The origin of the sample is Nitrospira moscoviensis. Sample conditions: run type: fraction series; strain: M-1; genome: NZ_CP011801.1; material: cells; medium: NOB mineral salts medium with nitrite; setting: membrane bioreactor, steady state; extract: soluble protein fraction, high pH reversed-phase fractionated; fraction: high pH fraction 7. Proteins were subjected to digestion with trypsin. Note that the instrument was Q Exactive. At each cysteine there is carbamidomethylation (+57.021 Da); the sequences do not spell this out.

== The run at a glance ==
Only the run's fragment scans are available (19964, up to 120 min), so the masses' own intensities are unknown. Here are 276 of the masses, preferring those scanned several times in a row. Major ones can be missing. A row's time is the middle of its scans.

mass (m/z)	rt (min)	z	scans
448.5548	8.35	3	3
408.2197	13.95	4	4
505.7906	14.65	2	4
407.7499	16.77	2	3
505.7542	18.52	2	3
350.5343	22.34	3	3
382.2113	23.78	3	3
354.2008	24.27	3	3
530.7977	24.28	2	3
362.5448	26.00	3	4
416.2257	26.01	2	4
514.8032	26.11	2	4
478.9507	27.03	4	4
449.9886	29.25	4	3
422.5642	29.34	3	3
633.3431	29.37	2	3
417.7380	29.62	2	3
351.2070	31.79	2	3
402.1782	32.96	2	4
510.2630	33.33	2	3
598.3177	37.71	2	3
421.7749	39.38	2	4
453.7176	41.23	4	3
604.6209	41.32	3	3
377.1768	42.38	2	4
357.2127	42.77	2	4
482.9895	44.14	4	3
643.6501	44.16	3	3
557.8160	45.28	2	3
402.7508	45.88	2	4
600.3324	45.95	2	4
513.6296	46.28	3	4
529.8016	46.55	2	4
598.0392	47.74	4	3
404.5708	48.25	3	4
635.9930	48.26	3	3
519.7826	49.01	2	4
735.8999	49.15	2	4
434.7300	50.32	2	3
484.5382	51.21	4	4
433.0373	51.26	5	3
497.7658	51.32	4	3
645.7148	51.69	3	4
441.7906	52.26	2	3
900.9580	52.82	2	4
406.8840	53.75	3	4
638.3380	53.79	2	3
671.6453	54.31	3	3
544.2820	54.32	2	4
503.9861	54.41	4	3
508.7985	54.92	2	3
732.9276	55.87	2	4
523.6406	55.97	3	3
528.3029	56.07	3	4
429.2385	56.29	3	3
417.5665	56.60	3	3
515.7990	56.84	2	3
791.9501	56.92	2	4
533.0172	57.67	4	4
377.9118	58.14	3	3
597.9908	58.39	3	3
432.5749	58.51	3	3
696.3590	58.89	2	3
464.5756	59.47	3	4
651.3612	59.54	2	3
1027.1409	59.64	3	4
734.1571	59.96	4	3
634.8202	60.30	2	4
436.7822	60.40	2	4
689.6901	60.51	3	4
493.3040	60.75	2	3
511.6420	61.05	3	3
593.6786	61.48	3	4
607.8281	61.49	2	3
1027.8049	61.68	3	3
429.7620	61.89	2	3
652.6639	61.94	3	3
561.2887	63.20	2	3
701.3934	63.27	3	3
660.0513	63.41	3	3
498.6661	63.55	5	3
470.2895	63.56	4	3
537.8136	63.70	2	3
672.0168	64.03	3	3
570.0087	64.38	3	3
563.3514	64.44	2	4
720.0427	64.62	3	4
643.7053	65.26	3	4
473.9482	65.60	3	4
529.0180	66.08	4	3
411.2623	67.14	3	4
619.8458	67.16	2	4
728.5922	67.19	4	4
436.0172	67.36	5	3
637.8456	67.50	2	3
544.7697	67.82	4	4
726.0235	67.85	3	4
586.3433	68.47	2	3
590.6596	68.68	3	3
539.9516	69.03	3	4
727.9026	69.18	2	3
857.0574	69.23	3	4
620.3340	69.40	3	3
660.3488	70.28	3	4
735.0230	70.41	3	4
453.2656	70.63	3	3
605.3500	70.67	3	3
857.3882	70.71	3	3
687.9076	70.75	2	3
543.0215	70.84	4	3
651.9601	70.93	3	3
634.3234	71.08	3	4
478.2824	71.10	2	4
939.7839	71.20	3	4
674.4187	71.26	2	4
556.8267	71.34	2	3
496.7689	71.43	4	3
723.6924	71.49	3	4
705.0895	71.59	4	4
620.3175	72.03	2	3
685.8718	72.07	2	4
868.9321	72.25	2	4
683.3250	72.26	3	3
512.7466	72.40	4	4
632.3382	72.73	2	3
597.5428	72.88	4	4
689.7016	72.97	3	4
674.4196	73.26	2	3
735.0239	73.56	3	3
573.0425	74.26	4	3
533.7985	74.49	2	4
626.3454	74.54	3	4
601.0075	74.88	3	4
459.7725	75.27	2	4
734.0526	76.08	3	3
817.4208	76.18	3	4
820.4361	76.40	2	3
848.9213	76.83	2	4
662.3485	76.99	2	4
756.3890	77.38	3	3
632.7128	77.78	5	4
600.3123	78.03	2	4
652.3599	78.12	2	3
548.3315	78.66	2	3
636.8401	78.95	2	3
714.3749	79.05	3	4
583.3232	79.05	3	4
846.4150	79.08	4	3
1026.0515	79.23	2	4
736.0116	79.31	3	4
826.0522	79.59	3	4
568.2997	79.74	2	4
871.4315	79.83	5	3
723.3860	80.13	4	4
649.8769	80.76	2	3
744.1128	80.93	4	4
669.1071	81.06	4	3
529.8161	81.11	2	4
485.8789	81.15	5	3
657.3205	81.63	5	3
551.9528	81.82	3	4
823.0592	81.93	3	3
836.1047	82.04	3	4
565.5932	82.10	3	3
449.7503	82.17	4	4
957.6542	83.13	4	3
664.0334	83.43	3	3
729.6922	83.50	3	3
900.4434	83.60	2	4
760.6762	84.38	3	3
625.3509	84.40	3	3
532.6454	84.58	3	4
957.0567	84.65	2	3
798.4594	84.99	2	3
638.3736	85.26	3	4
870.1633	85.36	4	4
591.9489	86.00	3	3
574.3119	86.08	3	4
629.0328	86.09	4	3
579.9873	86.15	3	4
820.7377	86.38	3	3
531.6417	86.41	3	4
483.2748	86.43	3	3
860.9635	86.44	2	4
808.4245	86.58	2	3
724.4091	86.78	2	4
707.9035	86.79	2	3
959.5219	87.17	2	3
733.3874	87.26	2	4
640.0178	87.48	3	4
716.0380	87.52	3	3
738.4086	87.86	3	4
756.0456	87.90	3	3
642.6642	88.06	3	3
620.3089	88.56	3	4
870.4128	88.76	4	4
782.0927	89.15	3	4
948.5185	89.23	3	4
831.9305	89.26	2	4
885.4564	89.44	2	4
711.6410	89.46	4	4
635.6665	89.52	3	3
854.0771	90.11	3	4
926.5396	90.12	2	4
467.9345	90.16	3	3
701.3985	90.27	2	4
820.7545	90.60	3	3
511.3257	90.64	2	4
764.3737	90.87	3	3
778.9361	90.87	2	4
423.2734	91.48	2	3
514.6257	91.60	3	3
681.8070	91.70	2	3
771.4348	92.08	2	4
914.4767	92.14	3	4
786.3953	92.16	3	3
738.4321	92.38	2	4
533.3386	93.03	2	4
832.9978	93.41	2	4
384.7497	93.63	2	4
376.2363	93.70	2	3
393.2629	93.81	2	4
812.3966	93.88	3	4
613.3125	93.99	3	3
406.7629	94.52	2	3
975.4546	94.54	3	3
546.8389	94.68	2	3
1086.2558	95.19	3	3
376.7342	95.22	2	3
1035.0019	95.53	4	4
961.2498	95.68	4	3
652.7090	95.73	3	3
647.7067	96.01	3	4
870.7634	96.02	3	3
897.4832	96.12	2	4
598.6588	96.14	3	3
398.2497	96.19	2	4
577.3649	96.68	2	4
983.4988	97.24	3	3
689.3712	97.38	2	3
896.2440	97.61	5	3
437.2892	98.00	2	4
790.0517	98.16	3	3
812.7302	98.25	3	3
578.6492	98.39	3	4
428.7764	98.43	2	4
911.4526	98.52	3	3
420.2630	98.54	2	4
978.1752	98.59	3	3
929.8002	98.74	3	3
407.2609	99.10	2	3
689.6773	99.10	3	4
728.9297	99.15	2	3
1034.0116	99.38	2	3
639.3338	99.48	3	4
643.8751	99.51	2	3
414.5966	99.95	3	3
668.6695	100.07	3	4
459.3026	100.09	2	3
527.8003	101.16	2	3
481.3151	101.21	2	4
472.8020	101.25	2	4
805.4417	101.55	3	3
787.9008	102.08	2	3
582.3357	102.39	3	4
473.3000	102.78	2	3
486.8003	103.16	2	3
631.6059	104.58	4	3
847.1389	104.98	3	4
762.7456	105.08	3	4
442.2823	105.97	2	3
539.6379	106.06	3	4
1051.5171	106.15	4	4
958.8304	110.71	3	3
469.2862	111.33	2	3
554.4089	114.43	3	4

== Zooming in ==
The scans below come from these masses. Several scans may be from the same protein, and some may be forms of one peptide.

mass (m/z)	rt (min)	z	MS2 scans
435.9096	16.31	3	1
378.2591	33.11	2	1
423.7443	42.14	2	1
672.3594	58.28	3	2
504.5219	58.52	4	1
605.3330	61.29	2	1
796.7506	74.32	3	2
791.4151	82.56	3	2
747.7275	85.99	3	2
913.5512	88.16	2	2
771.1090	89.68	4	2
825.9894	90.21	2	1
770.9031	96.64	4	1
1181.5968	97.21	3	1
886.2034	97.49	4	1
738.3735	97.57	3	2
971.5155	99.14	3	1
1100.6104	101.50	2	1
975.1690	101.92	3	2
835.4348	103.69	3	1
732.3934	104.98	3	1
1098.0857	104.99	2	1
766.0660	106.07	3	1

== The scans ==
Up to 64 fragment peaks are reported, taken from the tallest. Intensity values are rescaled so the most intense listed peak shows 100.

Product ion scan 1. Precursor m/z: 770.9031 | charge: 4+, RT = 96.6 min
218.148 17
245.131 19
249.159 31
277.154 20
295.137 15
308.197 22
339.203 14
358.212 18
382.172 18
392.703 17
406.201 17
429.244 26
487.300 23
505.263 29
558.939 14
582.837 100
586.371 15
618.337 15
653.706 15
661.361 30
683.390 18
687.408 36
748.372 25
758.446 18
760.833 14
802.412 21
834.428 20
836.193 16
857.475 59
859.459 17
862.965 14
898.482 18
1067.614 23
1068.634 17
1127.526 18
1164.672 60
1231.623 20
Suggested sequence: GILHYVNTWGEQPLAGLSEEQATVQALR
Match confidence: highly likely, 90%
Labelled peaks: y4+ 487.300; y5+ 586.371; b6+ 683.390; y6+ 687.408; b13++ 748.372; y7+ 758.446; b8+ 898.482; y11+ 1231.623

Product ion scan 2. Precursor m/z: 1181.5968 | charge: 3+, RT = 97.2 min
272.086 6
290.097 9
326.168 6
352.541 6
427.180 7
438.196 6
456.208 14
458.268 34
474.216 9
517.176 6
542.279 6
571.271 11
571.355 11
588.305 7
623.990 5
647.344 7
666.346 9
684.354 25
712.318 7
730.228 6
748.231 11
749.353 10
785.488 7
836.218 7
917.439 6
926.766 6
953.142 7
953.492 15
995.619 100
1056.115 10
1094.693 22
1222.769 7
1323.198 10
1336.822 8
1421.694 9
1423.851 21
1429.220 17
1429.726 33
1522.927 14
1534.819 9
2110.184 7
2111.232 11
Suggested sequence: LASSDPLPDGSCCAPVEYVVSNKVPLTLIPSVR with an M+2 precursor
Match confidence: highly likely, 90%
Labelled peaks: internal-SSD-H2O 272.086; internal-SSD 290.097; internal-DPL 326.168; b5-H2O+ 456.208; y4+ 458.268; b5+ 474.216; b6+ 571.271; y5+ 571.355; internal-PVEYV 588.305; b7-H2O+ 666.346; b7+ 684.354; y7+ 785.488; y9+ 995.619; y10+ 1094.693; y11+ 1222.769; y24++ 1323.198; y12+ 1336.822; y13+ 1423.851; y26++ 1429.220; y26++ 13C 1429.726; y14+ 1522.927

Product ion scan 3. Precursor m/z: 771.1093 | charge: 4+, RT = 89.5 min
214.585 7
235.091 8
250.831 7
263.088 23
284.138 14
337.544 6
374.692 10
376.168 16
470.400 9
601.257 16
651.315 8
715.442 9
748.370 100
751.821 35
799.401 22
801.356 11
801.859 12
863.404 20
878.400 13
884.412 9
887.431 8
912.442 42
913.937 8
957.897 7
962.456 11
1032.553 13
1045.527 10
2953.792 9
Suggested sequence: GHFGEHAFGFNVSDVATAGAFVDPSNQFR
Match confidence: highly likely, 90%
Labelled peaks: y6++ 374.692; b11++ 601.257; y5+ 651.315; y6+ 748.370; b14++ 751.821; b15++ 801.356; b15++ 13C 801.859; y7+ 863.404; b17-H2O++ 878.400; y8+ 962.456

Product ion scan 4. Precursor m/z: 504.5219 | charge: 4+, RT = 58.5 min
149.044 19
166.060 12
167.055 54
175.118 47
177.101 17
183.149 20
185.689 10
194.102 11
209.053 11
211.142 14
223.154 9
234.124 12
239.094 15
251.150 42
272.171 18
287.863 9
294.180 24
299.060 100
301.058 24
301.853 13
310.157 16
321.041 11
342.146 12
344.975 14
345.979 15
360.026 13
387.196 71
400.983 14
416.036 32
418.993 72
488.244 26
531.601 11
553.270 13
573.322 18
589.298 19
Suggested sequence: LHQFNKVELVAFTTPDR
Match confidence: highly likely, 90%
Labelled peaks: y1+ 175.118; y3++ 194.102; a2+ 223.154; b2+ 251.150; y3+ 387.196; y4+ 488.244

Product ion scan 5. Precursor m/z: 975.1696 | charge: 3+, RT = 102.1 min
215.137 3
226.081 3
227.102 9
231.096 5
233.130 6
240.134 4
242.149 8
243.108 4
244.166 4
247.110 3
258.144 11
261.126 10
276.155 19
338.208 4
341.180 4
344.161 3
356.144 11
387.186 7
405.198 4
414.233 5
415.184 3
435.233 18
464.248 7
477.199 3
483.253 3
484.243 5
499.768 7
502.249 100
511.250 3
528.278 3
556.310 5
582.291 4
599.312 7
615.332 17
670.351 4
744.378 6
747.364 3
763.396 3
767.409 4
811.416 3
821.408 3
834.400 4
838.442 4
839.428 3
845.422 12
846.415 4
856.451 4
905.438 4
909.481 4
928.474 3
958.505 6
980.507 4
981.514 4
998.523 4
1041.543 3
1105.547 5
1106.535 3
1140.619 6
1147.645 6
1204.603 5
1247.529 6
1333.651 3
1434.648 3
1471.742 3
Suggested sequence: WFTTHLEGLREKVQAAQEALYLYR with an M+1 precursor
Match confidence: less likely, 25%
Alternatives: WFTTHLEGLREKVQ[Deamidated]AAQEALYLYR - less likely, 10%; WFTTHLEGLREKVQAAQ[Deamidated]EALYLYR - less likely, 5%; VGPDQLAQYLYPIFDTKVESGSTPLGK - less likely, 5%; something unlisted - about even, 55%
Labelled peaks, taking the likeliest candidate: y7++ 464.248; y8++ 528.278; y10++ 599.312; y7-H2O+ 909.481; b17++ 998.523

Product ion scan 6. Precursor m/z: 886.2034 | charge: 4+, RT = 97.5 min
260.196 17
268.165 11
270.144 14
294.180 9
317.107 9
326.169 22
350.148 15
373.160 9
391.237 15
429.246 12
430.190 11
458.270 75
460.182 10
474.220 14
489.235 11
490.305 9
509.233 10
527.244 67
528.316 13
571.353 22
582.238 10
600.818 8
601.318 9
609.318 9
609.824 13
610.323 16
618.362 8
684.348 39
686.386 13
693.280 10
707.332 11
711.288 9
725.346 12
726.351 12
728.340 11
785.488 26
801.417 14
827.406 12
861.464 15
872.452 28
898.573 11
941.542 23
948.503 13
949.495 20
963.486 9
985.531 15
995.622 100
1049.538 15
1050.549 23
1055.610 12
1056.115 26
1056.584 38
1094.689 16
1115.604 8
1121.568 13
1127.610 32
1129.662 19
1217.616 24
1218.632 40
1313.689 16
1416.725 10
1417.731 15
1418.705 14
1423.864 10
Suggested sequence: LASSDPLPDGSCCAPVEYVVSNKVPLTLIPSVR with an M+1 precursor
Match confidence: highly likely, 90%
Labelled peaks: internal-APV 268.165; internal-DPL 326.169; internal-VSNK 429.246; y4+ 458.270; b5+ 474.220; internal-PVEY 489.235; y5+ 571.353; b7+ 684.348; y7+ 785.488; y8+ 898.573; y9+ 995.622; y19++ 1055.610; y19++ 13C 1056.115; y10+ 1094.689; y13+ 1423.864

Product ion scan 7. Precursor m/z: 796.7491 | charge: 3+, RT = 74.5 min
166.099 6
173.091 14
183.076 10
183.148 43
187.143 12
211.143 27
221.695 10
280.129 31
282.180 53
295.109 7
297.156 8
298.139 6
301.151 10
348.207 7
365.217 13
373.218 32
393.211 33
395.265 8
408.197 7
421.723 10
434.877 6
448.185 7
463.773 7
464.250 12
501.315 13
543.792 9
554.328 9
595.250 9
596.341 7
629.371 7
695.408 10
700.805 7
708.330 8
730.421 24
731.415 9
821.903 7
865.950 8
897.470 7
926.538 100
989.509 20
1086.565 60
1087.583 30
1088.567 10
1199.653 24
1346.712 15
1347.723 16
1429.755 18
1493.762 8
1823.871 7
Suggested sequence: EAPLAISNVM[Oxidation]FLCPVTQKPTR
Match confidence: almost certain, 99%
Labelled peaks: a2+ 173.091; b2-H2O+ 183.076; internal-PL-CO 183.148; internal-PL 211.143; b3-H2O+ 280.129; internal-APL 282.180; internal-M[Oxidation]F 295.109; b3+ 298.139; internal-SNV 301.151; y3+ 373.218; b4-H2O+ 393.211; internal-PLAI 395.265; internal-SNVM[Oxidation] 448.185; y8++ 463.773; b5-H2O+ 464.250; y4+ 501.315; y9++ 543.792; internal-PVTQK 554.328; internal-PLAISN 596.341; y5+ 629.371; y6+ 730.421; y15++ 897.470; y8+ 926.538; y17++ 989.509; y9+ 1086.565; y10+ 1199.653; y11+ 1346.712; y11+ 13C 1347.723; y12-CH4SO+ 1429.755; y12+ 1493.762

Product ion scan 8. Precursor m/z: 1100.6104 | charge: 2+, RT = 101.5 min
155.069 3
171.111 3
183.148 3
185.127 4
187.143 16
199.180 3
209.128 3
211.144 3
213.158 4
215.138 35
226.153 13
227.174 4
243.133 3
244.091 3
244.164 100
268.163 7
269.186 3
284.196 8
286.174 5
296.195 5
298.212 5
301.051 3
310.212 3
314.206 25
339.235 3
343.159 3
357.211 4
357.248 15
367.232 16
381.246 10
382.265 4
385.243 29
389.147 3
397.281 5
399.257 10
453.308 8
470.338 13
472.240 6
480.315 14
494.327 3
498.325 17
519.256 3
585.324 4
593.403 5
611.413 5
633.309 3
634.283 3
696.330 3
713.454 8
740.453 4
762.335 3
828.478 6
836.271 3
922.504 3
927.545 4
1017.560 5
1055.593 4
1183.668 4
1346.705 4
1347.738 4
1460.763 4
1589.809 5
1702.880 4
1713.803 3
Suggested sequence: TLVALLENYQQVDGSVLIPK
Match confidence: almost certain, 99%
Labelled peaks: internal-VA 171.111; internal-IP-CO 183.148; internal-AL 185.127; a2+ 187.143; internal-LL-CO 199.180; internal-IP 211.144; internal-LV 213.158; b2+ 215.138; y2-H2O+ 226.153; internal-LL 227.174; internal-LE 243.133; internal-EN 244.091; y2+ 244.164; internal-LVA 284.196; b3-H2O+ 296.195; internal-ALL 298.212; b3+ 314.206; y3-H2O+ 339.235; internal-QVD 343.159; internal-GSVL 357.211; y3+ 357.248; b4-H2O+ 367.232; b4+ 385.243; internal-LVAL 397.281; y4-NH3+ 453.308; y4+ 470.338; b5-H2O+ 480.315; b5+ 498.325; internal-YQQV 519.256; b6-H2O+ 593.403; b6+ 611.413; y7+ 713.454; b7+ 740.453; y8+ 828.478; y9+ 927.545; b9+ 1017.560; y10+ 1055.593; y11+ 1183.668; y12+ 1346.705; y13+ 1460.763; y14+ 1589.809; y15+ 1702.880

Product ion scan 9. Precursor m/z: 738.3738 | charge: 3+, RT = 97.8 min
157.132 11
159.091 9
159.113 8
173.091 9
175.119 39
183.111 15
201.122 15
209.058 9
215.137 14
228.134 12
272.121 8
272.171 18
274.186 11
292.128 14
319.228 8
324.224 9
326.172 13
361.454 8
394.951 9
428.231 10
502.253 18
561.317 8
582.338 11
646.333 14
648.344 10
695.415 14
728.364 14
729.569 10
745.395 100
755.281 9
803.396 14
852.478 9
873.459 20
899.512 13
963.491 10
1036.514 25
Suggested sequence: ISTTYGVDVGAIYQPSSWLR
Match confidence: highly likely, 90%
Labelled peaks: imm(W) 159.091; y1+ 175.119; b2-H2O+ 183.111; b2+ 201.122; internal-VGA 228.134; internal-GVD 272.121; internal-YQ 292.128; y7-H2O++ 428.231; y4+ 561.317; y5+ 648.344; y6-NH3+ 728.364; y6+ 745.395; y7+ 873.459; y8+ 1036.514

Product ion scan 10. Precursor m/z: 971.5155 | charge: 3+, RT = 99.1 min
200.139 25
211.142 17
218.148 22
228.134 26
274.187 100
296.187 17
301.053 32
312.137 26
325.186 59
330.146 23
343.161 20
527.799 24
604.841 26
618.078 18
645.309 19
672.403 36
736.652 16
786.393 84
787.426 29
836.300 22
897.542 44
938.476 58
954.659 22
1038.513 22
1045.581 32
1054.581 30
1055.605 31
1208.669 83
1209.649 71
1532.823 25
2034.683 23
Suggested sequence: KQLDCPPVPMTLPLNPGPGIDAVLDVR
Match confidence: highly likely, 90%
Labelled peaks: y2+ 274.187; internal-PMT-H2O 312.137; internal-PLN 325.186; internal-PMT 330.146; y10++ 527.799; y12++ 604.841; b5+ 645.309; y6+ 672.403; y7+ 787.426; b8+ 938.476; y10+ 1054.581; y12+ 1208.669; y15+ 1532.823

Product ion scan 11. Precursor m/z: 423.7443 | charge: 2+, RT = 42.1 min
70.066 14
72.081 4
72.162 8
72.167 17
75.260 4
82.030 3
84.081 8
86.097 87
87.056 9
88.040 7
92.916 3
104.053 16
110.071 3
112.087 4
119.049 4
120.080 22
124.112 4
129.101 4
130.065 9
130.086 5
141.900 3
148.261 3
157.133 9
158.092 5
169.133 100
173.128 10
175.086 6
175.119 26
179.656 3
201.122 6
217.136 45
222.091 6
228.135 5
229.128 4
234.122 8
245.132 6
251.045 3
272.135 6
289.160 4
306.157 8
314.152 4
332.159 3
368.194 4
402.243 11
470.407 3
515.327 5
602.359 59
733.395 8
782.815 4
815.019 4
Suggested sequence: LMSILNR
Match confidence: almost certain, 99%
Labelled peaks: imm(L/I) 86.097; imm(N) 87.056; imm(M) 104.053; imm(R-NH3) 112.087; y1-NH3+ 158.092; internal-SI-CO 173.128; y1+ 175.119; internal-SI 201.122; a2+ 217.136; internal-LN 228.135; b2+ 245.132; y2-NH3+ 272.135; y2+ 289.160; b3-H2O+ 314.152; b3+ 332.159; y3+ 402.243; y4+ 515.327; y5+ 602.359; y6+ 733.395

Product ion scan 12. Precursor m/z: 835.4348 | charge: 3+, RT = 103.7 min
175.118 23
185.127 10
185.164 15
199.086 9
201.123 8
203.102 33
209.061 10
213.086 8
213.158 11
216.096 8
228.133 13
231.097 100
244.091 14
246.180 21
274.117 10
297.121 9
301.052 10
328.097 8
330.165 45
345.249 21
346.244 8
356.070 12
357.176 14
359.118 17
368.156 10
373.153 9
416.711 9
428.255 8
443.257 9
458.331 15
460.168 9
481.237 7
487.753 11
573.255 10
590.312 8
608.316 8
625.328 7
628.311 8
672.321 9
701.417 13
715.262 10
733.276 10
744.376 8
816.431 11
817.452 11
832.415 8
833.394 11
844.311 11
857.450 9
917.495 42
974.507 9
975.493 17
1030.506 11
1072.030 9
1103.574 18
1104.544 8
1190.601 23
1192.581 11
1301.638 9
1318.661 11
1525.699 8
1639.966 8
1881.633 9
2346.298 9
Suggested sequence: TEVLFNGAAALVQSWTDNEIVVK
Match confidence: almost certain, 99%
Labelled peaks: internal-AL 185.127; internal-VL-CO 185.164; a2+ 203.102; b2-H2O+ 213.086; internal-VL 213.158; internal-QS 216.096; internal-VQ 228.133; b2+ 231.097; internal-NE 244.091; y2+ 246.180; internal-SW 274.117; b3+ 330.165; y3+ 345.249; internal-NEI 357.176; internal-DNE 359.118; y4+ 458.331; internal-TDNE 460.168; b5+ 590.312; y6+ 701.417; y7+ 816.431; b8+ 832.415; y8+ 917.495; y9+ 1103.574; y10+ 1190.601; y11-NH3+ 1301.638; y11+ 1318.661

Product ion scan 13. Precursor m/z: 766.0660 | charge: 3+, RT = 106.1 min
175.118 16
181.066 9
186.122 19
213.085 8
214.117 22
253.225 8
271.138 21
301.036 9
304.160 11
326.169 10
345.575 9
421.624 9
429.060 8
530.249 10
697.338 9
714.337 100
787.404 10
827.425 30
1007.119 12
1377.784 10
Suggested sequence: NVGVWSIADAIETLLPSPEER
Match confidence: highly likely, 90%
Labelled peaks: y1+ 175.118; a2+ 186.122; b2+ 214.117; b3+ 271.138; y2+ 304.160; y4+ 530.249; y6+ 714.337; b8+ 827.425

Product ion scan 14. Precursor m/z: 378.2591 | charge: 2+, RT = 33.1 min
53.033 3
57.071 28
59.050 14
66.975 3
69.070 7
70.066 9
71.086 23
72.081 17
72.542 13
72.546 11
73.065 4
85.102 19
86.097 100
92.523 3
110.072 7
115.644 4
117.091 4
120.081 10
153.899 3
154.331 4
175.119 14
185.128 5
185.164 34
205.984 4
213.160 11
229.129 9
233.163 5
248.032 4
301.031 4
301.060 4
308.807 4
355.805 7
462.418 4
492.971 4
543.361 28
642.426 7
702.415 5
Suggested sequence: IVALIAR
Match confidence: more likely than not, 75%
Alternatives: something unlisted - less likely, 25%
Labelled peaks: imm(V) 72.081; imm(L/I) 86.097; y1+ 175.119; internal-AL 185.128; a2+ 185.164; b2+ 213.160; y2-NH3+ 229.129; y5+ 543.361; y6+ 642.426

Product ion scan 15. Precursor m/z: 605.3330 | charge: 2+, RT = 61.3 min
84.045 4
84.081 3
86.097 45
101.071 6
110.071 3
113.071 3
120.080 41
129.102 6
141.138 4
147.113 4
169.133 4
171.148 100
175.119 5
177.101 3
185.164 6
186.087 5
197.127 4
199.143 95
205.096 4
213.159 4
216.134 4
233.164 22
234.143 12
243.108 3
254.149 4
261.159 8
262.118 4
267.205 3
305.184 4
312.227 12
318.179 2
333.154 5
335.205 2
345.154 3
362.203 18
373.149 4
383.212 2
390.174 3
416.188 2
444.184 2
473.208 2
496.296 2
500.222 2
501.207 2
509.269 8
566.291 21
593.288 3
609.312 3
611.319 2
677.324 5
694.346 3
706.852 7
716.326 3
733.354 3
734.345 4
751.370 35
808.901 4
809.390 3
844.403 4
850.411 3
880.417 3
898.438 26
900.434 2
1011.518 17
Suggested sequence: VVLFGQGFGASK
Match confidence: almost certain, 99%
Labelled peaks: imm(Q-NH3) 84.045; imm(K-NH3) 84.081; imm(L/I) 86.097; imm(Q) 101.071; imm(F) 120.080; y1-H2O+ 129.102; y1+ 147.113; a2+ 171.148; internal-FG-CO 177.101; internal-VL-CO 185.164; internal-GQ 186.087; b2+ 199.143; internal-FG 205.096; internal-VL 213.159; y2-H2O+ 216.134; internal-LF-CO 233.164; y2+ 234.143; internal-GQG 243.108; internal-LF 261.159; internal-GFG 262.118; y3+ 305.184; b3+ 312.227; internal-LFG 318.179; internal-FGQ 333.154; y4+ 362.203; internal-FGQG 390.174; y5+ 509.269; y6+ 566.291; y7-NH3+ 677.324; y7+ 694.346; y8-H2O+ 733.354; y8-NH3+ 734.345; y8+ 751.370; y9+ 898.438; y10+ 1011.518
Apparently also in the isolation window: VMIHQPLGGFQGQATEIDIHAR, charge 4, m/z 605.31; its peaks: y1+ 175.119; y3+ 383.212; y4+ 496.296; b5+ 609.312; y5+ 611.319

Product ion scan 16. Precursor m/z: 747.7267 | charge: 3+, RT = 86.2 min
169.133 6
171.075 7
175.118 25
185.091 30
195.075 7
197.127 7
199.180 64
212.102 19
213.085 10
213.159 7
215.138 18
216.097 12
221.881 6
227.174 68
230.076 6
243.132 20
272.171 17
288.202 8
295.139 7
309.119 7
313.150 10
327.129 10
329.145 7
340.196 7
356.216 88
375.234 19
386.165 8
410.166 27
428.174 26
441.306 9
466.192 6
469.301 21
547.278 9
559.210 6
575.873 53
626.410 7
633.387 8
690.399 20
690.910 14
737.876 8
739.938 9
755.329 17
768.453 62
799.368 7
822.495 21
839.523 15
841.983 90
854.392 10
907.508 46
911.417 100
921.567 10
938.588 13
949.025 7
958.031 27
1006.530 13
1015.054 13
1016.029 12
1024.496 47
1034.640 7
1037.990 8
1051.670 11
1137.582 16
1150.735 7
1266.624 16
Suggested sequence: DPNTMFGVNDVLVGGVVVRPR
Match confidence: almost certain, 99%
Labelled peaks: y1+ 175.118; a2+ 185.091; b2-H2O+ 195.075; internal-PN 212.102; b2+ 213.085; internal-VL 213.159; internal-NT 216.097; internal-ND 230.076; y2+ 272.171; internal-PNT-H2O 295.139; b3-H2O+ 309.119; internal-PNT 313.150; b3+ 327.129; internal-VND 329.145; internal-GVND 386.165; b4-H2O+ 410.166; b4+ 428.174; b5+ 559.210; y11++ 575.873; y5+ 626.410; y12++ 633.387; y13++ 690.399; y14++ 739.938; y15++ 768.453; y8-NH3+ 822.495; y8+ 839.523; y16++ 841.983; y17++ 907.508; y9-NH3+ 921.567; y9+ 938.588; y18-H2O++ 949.025; y18++ 958.031; y19-NH3++ 1006.530; y19++ 1015.054; y10-NH3+ 1034.640; y10+ 1051.670; y11+ 1150.735

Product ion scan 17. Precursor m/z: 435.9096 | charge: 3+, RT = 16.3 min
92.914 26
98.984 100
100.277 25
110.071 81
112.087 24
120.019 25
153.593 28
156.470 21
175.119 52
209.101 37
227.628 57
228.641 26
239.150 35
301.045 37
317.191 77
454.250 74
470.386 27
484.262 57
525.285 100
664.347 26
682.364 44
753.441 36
Suggested sequence: VRPMPTVAHAAR
Match confidence: almost certain, 99%
Labelled peaks: imm(H) 110.071; imm(R-NH3) 112.087; y1+ 175.119; internal-AH 209.101; y4++ 227.628; b2-NH3+ 239.150; y3+ 317.191; y4+ 454.250; b4+ 484.262; y5+ 525.285; b6-H2O+ 664.347; b6+ 682.364

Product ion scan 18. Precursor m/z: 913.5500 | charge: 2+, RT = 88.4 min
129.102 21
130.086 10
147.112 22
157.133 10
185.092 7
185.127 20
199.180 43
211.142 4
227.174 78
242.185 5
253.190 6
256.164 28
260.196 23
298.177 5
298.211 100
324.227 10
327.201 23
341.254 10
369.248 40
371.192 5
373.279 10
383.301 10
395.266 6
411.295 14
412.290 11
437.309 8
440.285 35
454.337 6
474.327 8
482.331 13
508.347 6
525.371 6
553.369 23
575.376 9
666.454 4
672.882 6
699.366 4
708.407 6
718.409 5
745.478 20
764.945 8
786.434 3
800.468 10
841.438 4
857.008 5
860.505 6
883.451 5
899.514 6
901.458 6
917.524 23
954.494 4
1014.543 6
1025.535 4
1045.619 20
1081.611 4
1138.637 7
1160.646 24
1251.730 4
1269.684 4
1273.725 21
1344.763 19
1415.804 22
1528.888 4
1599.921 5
Suggested sequence: ILALAALDKGDGLTTLLK
Match confidence: almost certain, 99%
Labelled peaks: y1-H2O+ 129.102; y1-NH3+ 130.086; y1+ 147.112; internal-LA-CO 157.133; internal-LA 185.127; a2+ 199.180; b2+ 227.174; y2-H2O+ 242.185; internal-ALA 256.164; y2+ 260.196; b3+ 298.211; internal-ALAA 327.201; internal-LALA 369.248; internal-AALD 371.192; y3+ 373.279; a4+ 383.301; b4+ 411.295; a5+ 454.337; y4+ 474.327; b5+ 482.331; a6+ 525.371; b6+ 553.369; y5+ 575.376; b7+ 666.454; y13++ 672.882; y14++ 708.407; b15-H2O++ 718.409; y7+ 745.478; y15++ 764.945; y16++ 800.468; y17++ 857.008; y8+ 860.505; y9-H2O+ 899.514; y9+ 917.524; y10+ 1045.619; b11+ 1081.611; b12+ 1138.637; y11+ 1160.646; b13+ 1251.730; y12+ 1273.725; y13+ 1344.763; y14+ 1415.804; y15+ 1528.888; y16+ 1599.921

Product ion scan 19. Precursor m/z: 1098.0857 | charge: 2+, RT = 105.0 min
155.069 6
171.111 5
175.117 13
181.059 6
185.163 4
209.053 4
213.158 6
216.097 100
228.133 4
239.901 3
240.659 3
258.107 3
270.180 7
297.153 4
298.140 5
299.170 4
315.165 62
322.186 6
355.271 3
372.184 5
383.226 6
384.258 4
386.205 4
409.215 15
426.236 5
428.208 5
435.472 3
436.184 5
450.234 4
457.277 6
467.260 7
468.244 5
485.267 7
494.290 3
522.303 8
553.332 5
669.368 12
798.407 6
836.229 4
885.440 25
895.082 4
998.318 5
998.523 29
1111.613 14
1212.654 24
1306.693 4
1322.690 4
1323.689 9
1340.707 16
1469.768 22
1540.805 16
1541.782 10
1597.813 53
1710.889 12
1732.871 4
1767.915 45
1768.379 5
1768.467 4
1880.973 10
Suggested sequence: SQVIGLGAEQTILSEFLSFR
Match confidence: almost certain, 99%
Labelled peaks: internal-IG 171.111; y1+ 175.117; internal-VI-CO 185.163; internal-VI 213.158; b2+ 216.097; internal-QV 228.133; internal-EQ 258.107; internal-VIG 270.180; b3-H2O+ 297.153; b3-NH3+ 298.140; internal-GLGA 299.170; b3+ 315.165; y2+ 322.186; y3+ 409.215; a5+ 457.277; b5-H2O+ 467.260; b5-NH3+ 468.244; b5+ 485.267; y4+ 522.303; y5+ 669.368; y6+ 798.407; y7+ 885.440; y8+ 998.523; y9+ 1111.613; y10+ 1212.654; y11-H2O+ 1322.690; y11-NH3+ 1323.689; y11+ 1340.707; y12+ 1469.768; y13+ 1540.805; y14+ 1597.813; y15+ 1710.889; y16+ 1767.915; y17+ 1880.973

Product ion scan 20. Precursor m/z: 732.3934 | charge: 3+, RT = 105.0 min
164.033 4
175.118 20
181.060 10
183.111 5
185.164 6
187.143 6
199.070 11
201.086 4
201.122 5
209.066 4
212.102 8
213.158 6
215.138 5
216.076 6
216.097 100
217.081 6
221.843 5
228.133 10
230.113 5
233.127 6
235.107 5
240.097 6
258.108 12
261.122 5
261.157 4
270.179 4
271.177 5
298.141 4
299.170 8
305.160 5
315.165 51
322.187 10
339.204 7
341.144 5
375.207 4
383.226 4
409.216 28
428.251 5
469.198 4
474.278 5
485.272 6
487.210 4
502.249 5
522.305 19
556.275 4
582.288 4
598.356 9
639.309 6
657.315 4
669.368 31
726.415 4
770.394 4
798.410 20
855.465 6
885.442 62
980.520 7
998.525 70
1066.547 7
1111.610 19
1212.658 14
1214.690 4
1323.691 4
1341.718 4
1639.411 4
The same neutral mass as scan 19, at another charge and at about the same time. Recurring here: scan 19's y3+, y4+, y5+, y6+, y7+, y8+, y9+ and y10+.
Suggested sequence: SQVIGLGAEQTILSEFLSFR
Match confidence: almost certain, 99%
Labelled peaks: y1+ 175.118; internal-LS-H2O 183.111; internal-VI-CO 185.164; internal-TI-CO 187.143; b2-NH3+ 199.070; internal-AE 201.086; internal-LS 201.122; internal-QT-H2O 212.102; internal-VI 213.158; internal-TI 215.138; b2+ 216.097; internal-SE 217.081; internal-QV 228.133; internal-QT 230.113; internal-SF 235.107; internal-EQ-H2O 240.097; internal-EQ 258.108; internal-FL 261.157; internal-VIG 270.179; b3-NH3+ 298.141; internal-GLGA 299.170; y2-NH3+ 305.160; b3+ 315.165; y2+ 322.187; y3+ 409.216; b4+ 428.251; b5+ 485.272; y4+ 522.305; b6+ 598.356; y5+ 669.368; b8+ 726.415; y6+ 798.410; b9+ 855.465; y7+ 885.442; y8-H2O+ 980.520; y8+ 998.525; b11-H2O+ 1066.547; y9+ 1111.610; y10+ 1212.658; y11-NH3+ 1323.691

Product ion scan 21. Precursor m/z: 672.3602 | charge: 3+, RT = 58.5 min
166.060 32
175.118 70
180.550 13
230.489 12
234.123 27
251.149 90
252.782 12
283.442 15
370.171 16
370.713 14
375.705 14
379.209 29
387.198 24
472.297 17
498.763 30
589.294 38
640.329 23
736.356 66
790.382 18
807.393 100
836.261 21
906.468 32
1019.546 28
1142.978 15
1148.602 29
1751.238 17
Same neutral mass as scan 4, in a different charge state and at about the same time. Recurring here: that scan's b2+, y1+ and y3+.
Suggested sequence: LHQFNKVELVAFTTPDR
Match confidence: almost certain, 99%
Labelled peaks: y1+ 175.118; b2+ 251.149; y3-NH3+ 370.171; b6-H2O++ 375.705; b3+ 379.209; y3+ 387.198; b8++ 498.763; y5+ 589.294; b5+ 640.329; y6+ 736.356; y7-NH3+ 790.382; y7+ 807.393; y8+ 906.468; y9+ 1019.546; y10+ 1148.602

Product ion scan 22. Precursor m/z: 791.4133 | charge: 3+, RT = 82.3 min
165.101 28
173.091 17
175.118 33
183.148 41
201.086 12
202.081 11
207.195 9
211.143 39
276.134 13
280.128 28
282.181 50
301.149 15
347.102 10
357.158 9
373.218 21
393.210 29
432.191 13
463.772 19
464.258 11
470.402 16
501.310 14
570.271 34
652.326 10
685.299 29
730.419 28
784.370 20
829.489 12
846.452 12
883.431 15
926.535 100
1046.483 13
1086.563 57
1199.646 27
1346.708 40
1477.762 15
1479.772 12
Against scan 7, this peptide measures about 16.01 Da lighter. Shared peaks include that scan's y3+, y4+, y6+, y8+, y8++, y9+, y10+ and y11+. Shifted by that mass: that scan's y12+ to 1477.762.
Suggested sequence: EAPLAISNVMFLCPVTQKPTR
Match confidence: highly likely, 90%
Labelled peaks: a2+ 173.091; y1+ 175.118; internal-PL-CO 183.148; b2+ 201.086; internal-SN 202.081; internal-PL 211.143; b3-H2O+ 280.128; internal-APL 282.181; internal-SNV 301.149; internal-CPV 357.158; y3+ 373.218; b4-H2O+ 393.210; internal-SNVM 432.191; y8++ 463.772; y4+ 501.310; y6+ 730.419; y7+ 829.489; y8+ 926.535; y9+ 1086.563; y10+ 1199.646; y11+ 1346.708; y12+ 1477.762

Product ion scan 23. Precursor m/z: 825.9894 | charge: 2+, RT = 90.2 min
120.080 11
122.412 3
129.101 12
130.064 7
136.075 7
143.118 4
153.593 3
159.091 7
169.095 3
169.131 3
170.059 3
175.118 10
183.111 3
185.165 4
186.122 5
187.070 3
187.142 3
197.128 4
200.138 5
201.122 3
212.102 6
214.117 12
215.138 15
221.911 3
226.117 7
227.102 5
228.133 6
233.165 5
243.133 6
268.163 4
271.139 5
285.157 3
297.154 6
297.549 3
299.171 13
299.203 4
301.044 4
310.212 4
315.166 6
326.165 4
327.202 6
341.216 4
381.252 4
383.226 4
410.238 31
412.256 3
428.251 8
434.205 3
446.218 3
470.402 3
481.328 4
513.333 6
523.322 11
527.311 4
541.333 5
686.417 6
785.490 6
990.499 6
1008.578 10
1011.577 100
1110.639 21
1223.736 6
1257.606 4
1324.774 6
Suggested sequence: GGVITLVPEVPLTSLR
Match confidence: almost certain, 99%
Labelled peaks: internal-VP-CO 169.131; y1+ 175.118; internal-SL-H2O 183.111; a3+ 186.122; internal-IT-CO 187.142; internal-VP 197.128; internal-SL 201.122; b3+ 214.117; internal-IT 215.138; internal-PE 227.102; internal-LVP 310.212; b4+ 327.202; b5-H2O+ 410.238; b5+ 428.251; b6-H2O+ 523.322; b6+ 541.333; y6+ 686.417; y7+ 785.490; y9+ 1011.577; y10+ 1110.639; y11+ 1223.736; y12+ 1324.774

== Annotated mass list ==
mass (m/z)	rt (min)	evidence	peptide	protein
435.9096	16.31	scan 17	VRPMPTVAHAAR	HigA2-like helix-turn-helix domain-containing protein (A0A0K2GB38)
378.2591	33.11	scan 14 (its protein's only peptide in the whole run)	IVALIAR (uncertain)	Transport permease protein (A0A0K2GGH2), if the peptide is right (rests on one peptide)
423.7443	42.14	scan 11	LMSILNR	HigA2-like helix-turn-helix domain-containing protein (A0A0K2GB38)
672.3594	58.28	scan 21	LHQFNKVELVAFTTPDR	serS
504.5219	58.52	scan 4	LHQFNKVELVAFTTPDR	serS
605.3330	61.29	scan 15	VVLFGQGFGASK	IPT/TIG domain-containing protein (A0A0K2GD69)
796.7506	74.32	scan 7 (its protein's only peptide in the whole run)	EAPLAISNVM[Oxidation]FLCPVTQKPTR	rplX (rests on one peptide)
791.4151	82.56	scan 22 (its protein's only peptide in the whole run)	EAPLAISNVMFLCPVTQKPTR	rplX (rests on one peptide)
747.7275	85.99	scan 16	DPNTMFGVNDVLVGGVVVRPR	IPT/TIG domain-containing protein (A0A0K2GD69)
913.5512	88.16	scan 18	ILALAALDKGDGLTTLLK	Response regulatory domain-containing protein (A0A0K2G9R1)
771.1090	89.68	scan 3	GHFGEHAFGFNVSDVATAGAFVDPSNQFR	PorV/PorQ family protein (A0A0K2GCV8)
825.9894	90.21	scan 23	GGVITLVPEVPLTSLR	Transcriptional regulator, AbrB family (A0A0K2GIC0)
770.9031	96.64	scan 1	GILHYVNTWGEQPLAGLSEEQATVQALR	Putative Proteasome, beta subunit (A0A0K2G8F0)
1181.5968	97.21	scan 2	LASSDPLPDGSCCAPVEYVVSNKVPLTLIPSVR with an M+2 precursor	IPT/TIG domain-containing protein (A0A0K2GD69)
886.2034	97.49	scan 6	LASSDPLPDGSCCAPVEYVVSNKVPLTLIPSVR with an M+1 precursor	IPT/TIG domain-containing protein (A0A0K2GD69)
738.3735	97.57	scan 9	ISTTYGVDVGAIYQPSSWLR	PorV/PorQ family protein (A0A0K2GCV8)
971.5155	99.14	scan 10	KQLDCPPVPMTLPLNPGPGIDAVLDVR	fusA
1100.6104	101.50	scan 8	TLVALLENYQQVDGSVLIPK	serS
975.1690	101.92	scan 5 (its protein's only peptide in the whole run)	WFTTHLEGLREKVQAAQEALYLYR with an M+1 precursor (only a guess)	non-specific protein-tyrosine kinase (A0A0K2GIJ9), if the peptide is right (rests on one peptide)
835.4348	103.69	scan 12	TEVLFNGAAALVQSWTDNEIVVK	IPT/TIG domain-containing protein (A0A0K2GD69)
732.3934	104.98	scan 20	SQVIGLGAEQTILSEFLSFR	PorV/PorQ family protein (A0A0K2GCV8)
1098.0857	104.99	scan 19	SQVIGLGAEQTILSEFLSFR	PorV/PorQ family protein (A0A0K2GCV8)
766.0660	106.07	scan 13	NVGVWSIADAIETLLPSPEER	fusA

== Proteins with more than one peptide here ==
- Scans 2, 6, 12, 15 and 16: 4 peptides of IPT/TIG domain-containing protein (NITMOv2_2480, A0A0K2GD69). These scans cover residues 139-159, 183-215, 227-238 and 469-491 of its 568 residues.
- Scans 3, 9, 19 and 20: 3 peptides of PorV/PorQ family protein (NITMOv2_2288, A0A0K2GCV8). These scans cover residues 121-149, 219-238 and 297-316 of its 368 residues.
- Scans 4, 8 and 21: 2 peptides of Serine--tRNA ligase (serS, A0A0K2GAW0). These scans cover residues 277-293 and 394-413 of its 428 residues.
- Scans 10 and 13: 2 peptides of Elongation factor G (fusA, A0A0K2GC98). These scans cover residues 152-178 and 262-282 of its 700 residues.
- Scans 11 and 17: 2 peptides of HigA2-like helix-turn-helix domain-containing protein (NITMOv2_1662, A0A0K2GB38). These scans cover residues 78-84 and 95-106 of its 107 residues.